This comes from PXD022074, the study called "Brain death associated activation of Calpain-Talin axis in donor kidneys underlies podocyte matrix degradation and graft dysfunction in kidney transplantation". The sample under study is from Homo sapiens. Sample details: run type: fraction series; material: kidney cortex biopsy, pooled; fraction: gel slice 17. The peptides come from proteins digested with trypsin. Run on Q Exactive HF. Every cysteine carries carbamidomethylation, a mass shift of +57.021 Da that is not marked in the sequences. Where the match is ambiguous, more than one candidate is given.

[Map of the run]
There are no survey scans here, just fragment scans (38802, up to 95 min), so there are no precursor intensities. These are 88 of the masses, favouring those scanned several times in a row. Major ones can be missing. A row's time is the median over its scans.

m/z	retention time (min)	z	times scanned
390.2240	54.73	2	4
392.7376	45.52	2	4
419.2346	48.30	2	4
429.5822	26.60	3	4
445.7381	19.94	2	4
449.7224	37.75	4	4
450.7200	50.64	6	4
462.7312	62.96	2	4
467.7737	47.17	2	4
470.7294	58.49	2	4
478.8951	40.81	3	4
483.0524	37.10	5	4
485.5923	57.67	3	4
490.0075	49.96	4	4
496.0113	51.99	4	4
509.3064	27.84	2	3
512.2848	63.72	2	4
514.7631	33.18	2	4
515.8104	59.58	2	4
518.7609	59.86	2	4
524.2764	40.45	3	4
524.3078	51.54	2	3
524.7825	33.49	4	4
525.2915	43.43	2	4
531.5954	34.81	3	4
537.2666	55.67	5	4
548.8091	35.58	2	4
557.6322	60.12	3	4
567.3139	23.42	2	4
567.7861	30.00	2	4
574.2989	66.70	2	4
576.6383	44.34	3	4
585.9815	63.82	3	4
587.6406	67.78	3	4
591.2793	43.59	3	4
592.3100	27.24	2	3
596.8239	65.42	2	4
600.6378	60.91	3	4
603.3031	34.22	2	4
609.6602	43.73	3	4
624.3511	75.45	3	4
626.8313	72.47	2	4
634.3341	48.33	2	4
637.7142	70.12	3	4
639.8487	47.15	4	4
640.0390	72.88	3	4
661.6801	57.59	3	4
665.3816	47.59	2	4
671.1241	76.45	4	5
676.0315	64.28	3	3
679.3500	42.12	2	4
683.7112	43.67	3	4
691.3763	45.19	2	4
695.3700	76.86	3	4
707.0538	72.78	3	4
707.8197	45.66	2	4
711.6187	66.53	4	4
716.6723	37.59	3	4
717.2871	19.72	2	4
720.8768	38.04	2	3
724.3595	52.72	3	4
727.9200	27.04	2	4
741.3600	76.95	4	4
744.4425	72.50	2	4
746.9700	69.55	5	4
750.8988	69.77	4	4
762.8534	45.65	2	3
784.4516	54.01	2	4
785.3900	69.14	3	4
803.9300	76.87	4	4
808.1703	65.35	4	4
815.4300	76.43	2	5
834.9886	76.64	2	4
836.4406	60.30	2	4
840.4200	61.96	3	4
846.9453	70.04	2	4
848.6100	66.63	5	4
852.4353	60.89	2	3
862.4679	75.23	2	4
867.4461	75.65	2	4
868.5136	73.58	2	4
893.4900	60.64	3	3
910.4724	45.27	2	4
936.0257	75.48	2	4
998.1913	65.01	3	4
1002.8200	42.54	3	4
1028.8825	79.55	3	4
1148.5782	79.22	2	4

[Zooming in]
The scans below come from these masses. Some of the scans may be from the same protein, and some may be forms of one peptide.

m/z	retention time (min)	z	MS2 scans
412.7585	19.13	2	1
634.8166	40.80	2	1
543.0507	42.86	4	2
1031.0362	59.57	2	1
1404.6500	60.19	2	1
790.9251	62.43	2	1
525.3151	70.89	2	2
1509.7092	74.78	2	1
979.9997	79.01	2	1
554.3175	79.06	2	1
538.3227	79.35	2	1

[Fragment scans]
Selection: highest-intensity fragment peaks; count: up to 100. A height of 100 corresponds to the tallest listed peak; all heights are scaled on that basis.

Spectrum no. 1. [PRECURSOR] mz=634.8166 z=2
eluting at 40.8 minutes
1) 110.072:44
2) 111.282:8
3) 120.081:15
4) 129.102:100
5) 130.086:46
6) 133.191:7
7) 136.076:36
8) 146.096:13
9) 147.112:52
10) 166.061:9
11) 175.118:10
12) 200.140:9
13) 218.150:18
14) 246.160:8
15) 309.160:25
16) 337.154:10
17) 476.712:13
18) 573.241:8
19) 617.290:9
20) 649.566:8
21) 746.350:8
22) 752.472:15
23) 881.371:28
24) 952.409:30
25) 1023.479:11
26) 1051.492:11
Rank 1: (+26)-YFSERGDAVAK, probability 90%
From: Proteasome activator complex subunit 2 (PSME2, Q9UL46)
Interpreted peaks:
120.081: imm(F)
129.102: y1-H2O
130.086: y1-NH3
136.076: imm(Y)
147.112: y1
200.140: y2-H2O
218.150: y2
309.160: a2
337.154: b2
476.712: b8^2+
881.371: b7
952.409: b8
1023.479: a9
1051.492: b9

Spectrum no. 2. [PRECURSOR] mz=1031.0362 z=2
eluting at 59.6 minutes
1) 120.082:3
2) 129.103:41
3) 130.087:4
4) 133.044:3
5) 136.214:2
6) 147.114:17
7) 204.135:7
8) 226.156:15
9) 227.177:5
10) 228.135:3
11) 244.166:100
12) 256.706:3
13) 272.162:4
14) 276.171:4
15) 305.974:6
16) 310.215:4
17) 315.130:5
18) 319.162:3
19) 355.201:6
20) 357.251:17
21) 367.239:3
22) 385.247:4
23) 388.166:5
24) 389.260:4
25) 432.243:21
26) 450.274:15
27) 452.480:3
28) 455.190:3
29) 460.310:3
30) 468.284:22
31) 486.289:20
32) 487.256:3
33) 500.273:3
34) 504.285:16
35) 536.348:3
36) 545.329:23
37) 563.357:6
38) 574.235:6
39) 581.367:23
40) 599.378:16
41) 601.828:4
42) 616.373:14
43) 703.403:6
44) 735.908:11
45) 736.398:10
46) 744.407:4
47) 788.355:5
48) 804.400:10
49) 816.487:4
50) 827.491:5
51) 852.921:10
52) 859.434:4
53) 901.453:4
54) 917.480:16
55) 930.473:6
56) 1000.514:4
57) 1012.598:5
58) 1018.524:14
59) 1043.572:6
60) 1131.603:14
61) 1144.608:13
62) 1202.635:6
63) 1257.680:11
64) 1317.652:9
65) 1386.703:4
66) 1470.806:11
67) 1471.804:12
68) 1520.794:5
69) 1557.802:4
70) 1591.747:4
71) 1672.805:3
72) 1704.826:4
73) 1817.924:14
Rank 1: KFLDGNELTLADCNLLPK, probability 99%
From: Chloride intracellular channel protein 1 (CLIC1, O00299)
Interpreted peaks:
120.082: imm(F)
129.103: y1-H2O
130.087: y1-NH3
133.044: imm(C(cam))
147.114: y1
226.156: y2-H2O
227.177: LL internal
228.135: NL internal
244.166: y2
276.171: b2
357.251: y3
388.166: CNL internal
389.260: b3
487.256: b4-NH3
504.285: b4
601.828: b11^2+
744.407: y6
804.400: b7
852.921: b15^2+
859.434: y7
917.480: b8
930.473: y8
1000.514: b9-H2O
1018.524: b9
1043.572: y9
1131.603: b10
1144.608: y10
1202.635: b11
1257.680: y11
1317.652: b12
1386.703: y12
1557.802: y14
1591.747: b14
1672.805: y15
1704.826: b15
1817.924: b16

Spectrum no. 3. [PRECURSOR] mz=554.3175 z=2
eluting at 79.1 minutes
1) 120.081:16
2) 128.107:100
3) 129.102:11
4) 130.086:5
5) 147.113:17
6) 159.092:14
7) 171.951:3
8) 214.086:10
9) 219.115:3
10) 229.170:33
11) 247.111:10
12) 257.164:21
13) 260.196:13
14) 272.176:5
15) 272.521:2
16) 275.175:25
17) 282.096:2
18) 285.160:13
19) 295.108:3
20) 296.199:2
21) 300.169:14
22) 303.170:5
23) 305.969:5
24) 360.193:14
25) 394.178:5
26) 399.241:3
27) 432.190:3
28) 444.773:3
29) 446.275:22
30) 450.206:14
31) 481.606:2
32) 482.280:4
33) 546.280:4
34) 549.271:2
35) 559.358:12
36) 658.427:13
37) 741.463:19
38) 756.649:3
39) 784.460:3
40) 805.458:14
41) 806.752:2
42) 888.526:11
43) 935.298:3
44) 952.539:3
Rank 1: (ac)-LFM(ox)VLWLK, probability 85%
From: Chloride intracellular channel protein 1 (CLIC1, O00299)
Interpreted peaks:
120.081: imm(F)
128.107: a1
129.102: y1-H2O
130.086: y1-NH3
147.113: y1
159.092: imm(W)
219.115: M(ox)V-CO internal
247.111: M(ox)V internal
260.196: y2
272.176: LW-CO internal
275.175: a2
285.160: b2-H2O
295.108: FM(ox) internal
300.169: LW internal
303.170: b2
360.193: M(ox)VL internal
394.178: FM(ox)V internal
399.241: VLW internal
432.190: b3-H2O
446.275: y3
450.206: b3
549.271: b4
559.358: y4
658.427: y5
741.463: y6-CH4SO
805.458: y6
888.526: y7-CH4SO
952.539: y7

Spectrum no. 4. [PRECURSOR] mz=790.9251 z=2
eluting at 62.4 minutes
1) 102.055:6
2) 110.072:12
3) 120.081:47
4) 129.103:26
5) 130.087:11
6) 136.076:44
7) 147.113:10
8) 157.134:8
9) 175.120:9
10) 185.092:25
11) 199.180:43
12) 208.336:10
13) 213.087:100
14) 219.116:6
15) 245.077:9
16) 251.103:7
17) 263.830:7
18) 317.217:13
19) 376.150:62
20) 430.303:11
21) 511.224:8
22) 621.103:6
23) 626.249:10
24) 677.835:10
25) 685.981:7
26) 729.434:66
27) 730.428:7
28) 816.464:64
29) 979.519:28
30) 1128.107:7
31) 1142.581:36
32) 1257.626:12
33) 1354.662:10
Rank 1: ILPDYYSPAMLGLK, probability 99%
From: Growth hormone-regulated TBC protein 1 (GRTP1, Q5TC63)
Interpreted peaks:
129.103: y1-H2O
130.087: y1-NH3
136.076: imm(Y)
147.113: y1
185.092: SP internal
199.180: a2
213.087: PD internal
251.103: YS internal
317.217: y3
376.150: PDY internal
430.303: y4
677.835: y12^2+
729.434: y7
816.464: y8
979.519: y9
1142.581: y10
1257.626: y11
1354.662: y12

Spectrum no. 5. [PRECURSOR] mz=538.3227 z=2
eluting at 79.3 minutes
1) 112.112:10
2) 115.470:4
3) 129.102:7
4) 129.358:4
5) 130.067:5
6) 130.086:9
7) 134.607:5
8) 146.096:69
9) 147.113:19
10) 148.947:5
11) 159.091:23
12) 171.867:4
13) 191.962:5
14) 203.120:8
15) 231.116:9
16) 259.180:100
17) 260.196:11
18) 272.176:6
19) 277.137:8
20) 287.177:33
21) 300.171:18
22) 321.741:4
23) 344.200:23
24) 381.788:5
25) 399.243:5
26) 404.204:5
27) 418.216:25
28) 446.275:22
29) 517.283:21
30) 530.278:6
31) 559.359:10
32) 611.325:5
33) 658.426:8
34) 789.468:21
Compared with scan 3, the neutral mass is about 31.99 Da lighter. The peaks in common include that scan's y1, y2, y3, y4 and y5. Moved by the same mass: that scan's b3 to 418.216, b4 to 517.283.
Rank 1: (+26)-LFMVLWLK, probability 90%
From: Chloride intracellular channel protein 1 (CLIC1, O00299)
Interpreted peaks:
112.112: a1
129.102: y1-H2O
130.086: y1-NH3
147.113: y1
159.091: imm(W)
203.120: MV-CO internal
231.116: MV internal
259.180: a2
260.196: y2
272.176: LW-CO internal
287.177: b2
300.171: LW internal
344.200: MVL internal
418.216: b3
446.275: y3
517.283: b4
530.278: MVLW internal
559.359: y4
658.426: y5
789.468: y6

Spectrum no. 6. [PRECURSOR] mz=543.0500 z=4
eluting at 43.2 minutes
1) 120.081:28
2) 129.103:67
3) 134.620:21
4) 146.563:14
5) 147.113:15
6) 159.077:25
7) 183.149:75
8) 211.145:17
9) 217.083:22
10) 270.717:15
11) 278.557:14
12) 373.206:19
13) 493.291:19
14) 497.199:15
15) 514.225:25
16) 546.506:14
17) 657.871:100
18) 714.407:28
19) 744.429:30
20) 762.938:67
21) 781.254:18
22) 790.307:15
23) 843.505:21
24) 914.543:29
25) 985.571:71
Rank 1: ASNTSALPISEIAAVSKRPEK, probability 99%
From: Trifunctional enzyme subunit alpha, mitochondrial (HADHA, P40939)
Interpreted peaks:
129.103: y1-H2O
147.113: y1
159.077: b2
183.149: LP-CO internal
211.145: LP internal
217.083: SE internal
373.206: y3
493.291: y9^2+
514.225: b6-H2O
657.871: y12^2+
714.407: y13^2+
744.429: y6
762.938: y14^2+
843.505: y7
914.543: y8
985.571: y9

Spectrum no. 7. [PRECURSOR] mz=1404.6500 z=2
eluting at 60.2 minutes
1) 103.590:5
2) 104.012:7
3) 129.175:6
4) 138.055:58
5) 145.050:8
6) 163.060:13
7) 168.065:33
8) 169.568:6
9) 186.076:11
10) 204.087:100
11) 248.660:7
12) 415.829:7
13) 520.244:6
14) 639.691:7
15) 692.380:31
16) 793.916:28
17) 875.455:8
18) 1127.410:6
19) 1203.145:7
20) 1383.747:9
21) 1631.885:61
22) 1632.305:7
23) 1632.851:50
Rank 1: unassigned

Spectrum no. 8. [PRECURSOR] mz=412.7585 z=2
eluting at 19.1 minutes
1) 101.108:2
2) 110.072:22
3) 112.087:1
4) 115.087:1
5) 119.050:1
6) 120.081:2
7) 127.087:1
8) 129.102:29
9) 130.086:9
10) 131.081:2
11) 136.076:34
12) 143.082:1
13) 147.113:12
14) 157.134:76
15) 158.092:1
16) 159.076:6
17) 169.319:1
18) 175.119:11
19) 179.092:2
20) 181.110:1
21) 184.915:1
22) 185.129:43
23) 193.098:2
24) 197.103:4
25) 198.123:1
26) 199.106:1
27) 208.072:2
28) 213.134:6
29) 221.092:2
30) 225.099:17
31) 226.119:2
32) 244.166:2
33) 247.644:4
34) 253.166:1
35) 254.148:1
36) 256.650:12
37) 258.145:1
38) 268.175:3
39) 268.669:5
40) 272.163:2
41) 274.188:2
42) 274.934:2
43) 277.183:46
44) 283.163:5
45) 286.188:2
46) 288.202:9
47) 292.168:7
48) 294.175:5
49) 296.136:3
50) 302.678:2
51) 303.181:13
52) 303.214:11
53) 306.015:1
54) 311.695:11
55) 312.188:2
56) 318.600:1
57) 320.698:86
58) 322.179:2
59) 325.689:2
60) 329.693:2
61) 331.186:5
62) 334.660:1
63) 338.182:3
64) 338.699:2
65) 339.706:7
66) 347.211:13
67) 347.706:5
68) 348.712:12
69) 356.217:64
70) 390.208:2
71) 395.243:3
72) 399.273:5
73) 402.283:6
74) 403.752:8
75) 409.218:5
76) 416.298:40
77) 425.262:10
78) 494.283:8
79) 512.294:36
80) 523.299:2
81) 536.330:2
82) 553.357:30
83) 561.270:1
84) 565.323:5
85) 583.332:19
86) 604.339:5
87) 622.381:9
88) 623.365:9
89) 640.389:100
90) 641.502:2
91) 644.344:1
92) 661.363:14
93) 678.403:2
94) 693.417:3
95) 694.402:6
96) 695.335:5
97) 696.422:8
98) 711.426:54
Rank 1: LASHLRK, probability 99%
From: Apolipoprotein E (APOE, P02649)
Interpreted peaks:
101.108: imm(K)
110.072: imm(H)
112.087: imm(R-NH3)
129.102: y1-H2O
130.086: y1-NH3
131.081: AS-CO internal
147.113: y1
157.134: a2
159.076: AS internal
185.129: b2
197.103: SH-CO internal
225.099: SH internal
244.166: a3
254.148: b3-H2O
268.669: y4-NH3^2+
272.163: b3
277.183: y4^2+
286.188: y2-NH3
296.136: ASH internal
303.214: y2
311.695: y5-H2O^2+
312.188: y5-NH3^2+
320.698: y5^2+
338.182: SHL internal
339.706: b6^2+
347.211: y6-H2O^2+
347.706: y6-NH3^2+
356.217: y6^2+
399.273: y3-NH3
403.752: p-H2O^2+
409.218: b4
416.298: y3
494.283: SHLR internal
536.330: y4-NH3
553.357: y4
622.381: y5-H2O
623.365: y5-NH3
640.389: y5
678.403: b6
693.417: y6-H2O
694.402: y6-NH3
711.426: y6

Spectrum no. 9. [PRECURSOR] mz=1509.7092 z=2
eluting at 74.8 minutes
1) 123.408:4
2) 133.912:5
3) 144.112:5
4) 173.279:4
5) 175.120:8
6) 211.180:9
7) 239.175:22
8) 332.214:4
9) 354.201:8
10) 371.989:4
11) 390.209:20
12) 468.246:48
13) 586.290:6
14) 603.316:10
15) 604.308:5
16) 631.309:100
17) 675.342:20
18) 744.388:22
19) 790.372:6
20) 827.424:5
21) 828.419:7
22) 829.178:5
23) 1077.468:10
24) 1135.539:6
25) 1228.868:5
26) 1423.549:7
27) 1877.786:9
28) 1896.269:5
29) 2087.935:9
Rank 1: (+26)-VLDNYLTSPLPEEVDETSAEDEGVSQR, probability 40%
From: Chloride intracellular channel protein 1 (CLIC1, O00299), if the peptide is right
Interpreted peaks:
175.120: y1
211.180: a2
239.175: b2
354.201: b3
390.209: y3
468.246: b4
603.316: a5
631.309: b5
675.342: y6
744.388: b6
790.372: y7
827.424: b7-H2O
828.419: b7-NH3
1077.468: y10

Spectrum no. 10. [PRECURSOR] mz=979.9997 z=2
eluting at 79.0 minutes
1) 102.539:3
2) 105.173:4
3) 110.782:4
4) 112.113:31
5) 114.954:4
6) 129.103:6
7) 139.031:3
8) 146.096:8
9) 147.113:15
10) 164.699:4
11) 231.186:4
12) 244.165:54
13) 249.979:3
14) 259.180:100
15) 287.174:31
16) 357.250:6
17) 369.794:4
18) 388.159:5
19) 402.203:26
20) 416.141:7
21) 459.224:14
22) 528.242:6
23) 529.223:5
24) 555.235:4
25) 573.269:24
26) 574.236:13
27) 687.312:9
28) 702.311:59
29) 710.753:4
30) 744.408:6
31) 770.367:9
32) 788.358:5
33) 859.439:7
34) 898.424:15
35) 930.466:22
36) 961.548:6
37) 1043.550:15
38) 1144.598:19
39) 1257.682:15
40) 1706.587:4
Relative to scan 2, the neutral mass is about 102.07 Da lighter. Recurring here: that scan's y2, y3, y6, y7, y8, y9, y10 and y11. Shifted by that mass: that scan's b4 to 402.203 (b3 here), b7 to 702.311 (b6 here).
Rank 1: (+26)-FLDGNELTLADCNLLPK, probability 90%
From: Chloride intracellular channel protein 1 (CLIC1, O00299)
Interpreted peaks:
129.103: y1-H2O
146.096: a1
147.113: y1
244.165: y2
259.180: a2
287.174: b2
357.250: y3
402.203: b3
416.141: DGNE internal
459.224: b4
573.269: b5
702.311: b6
744.408: y6
859.439: y7
898.424: b8-H2O
930.466: y8
1043.550: y9
1144.598: y10
1257.682: y11

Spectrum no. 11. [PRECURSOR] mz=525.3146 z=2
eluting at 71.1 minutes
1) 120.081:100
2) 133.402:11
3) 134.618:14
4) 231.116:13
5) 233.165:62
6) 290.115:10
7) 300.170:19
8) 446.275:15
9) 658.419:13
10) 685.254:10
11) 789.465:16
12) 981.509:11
Compared with scan 5, the neutral mass is about 26.02 Da lighter. Shared peaks include scan 5's y3, y5 and y6.
Rank 1: LFMVLWLK, probability 90%
From: Chloride intracellular channel protein 1 (CLIC1, O00299)
Interpreted peaks:
120.081: imm(F)
231.116: MV internal
233.165: a2
300.170: LW internal
446.275: y3
658.419: y5
789.465: y6

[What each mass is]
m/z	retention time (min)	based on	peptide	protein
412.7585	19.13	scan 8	LASHLRK	APOE
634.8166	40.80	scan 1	(+26)-YFSERGDAVAK	PSME2
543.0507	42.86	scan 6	ASNTSALPISEIAAVSKRPEK	HADHA
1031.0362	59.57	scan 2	KFLDGNELTLADCNLLPK	CLIC1
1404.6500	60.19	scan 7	unassigned	-
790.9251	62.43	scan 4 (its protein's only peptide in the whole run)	ILPDYYSPAMLGLK	GRTP1 (rests on one peptide)
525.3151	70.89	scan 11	LFMVLWLK	CLIC1
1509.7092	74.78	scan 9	(+26)-VLDNYLTSPLPEEVDETSAEDEGVSQR (only a guess)	CLIC1, if the peptide is right
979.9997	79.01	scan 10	(+26)-FLDGNELTLADCNLLPK	CLIC1
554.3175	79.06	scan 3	(ac)-LFM(ox)VLWLK	CLIC1
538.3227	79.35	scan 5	(+26)-LFMVLWLK	CLIC1

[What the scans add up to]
- Scans 2, 3, 5, 10 and 11: 3 peptides of Chloride intracellular channel protein 1 (CLIC1, O00299). These scans cover residues 30-37 and 166-183 of its 241 residues. Scan 9 may belong here too.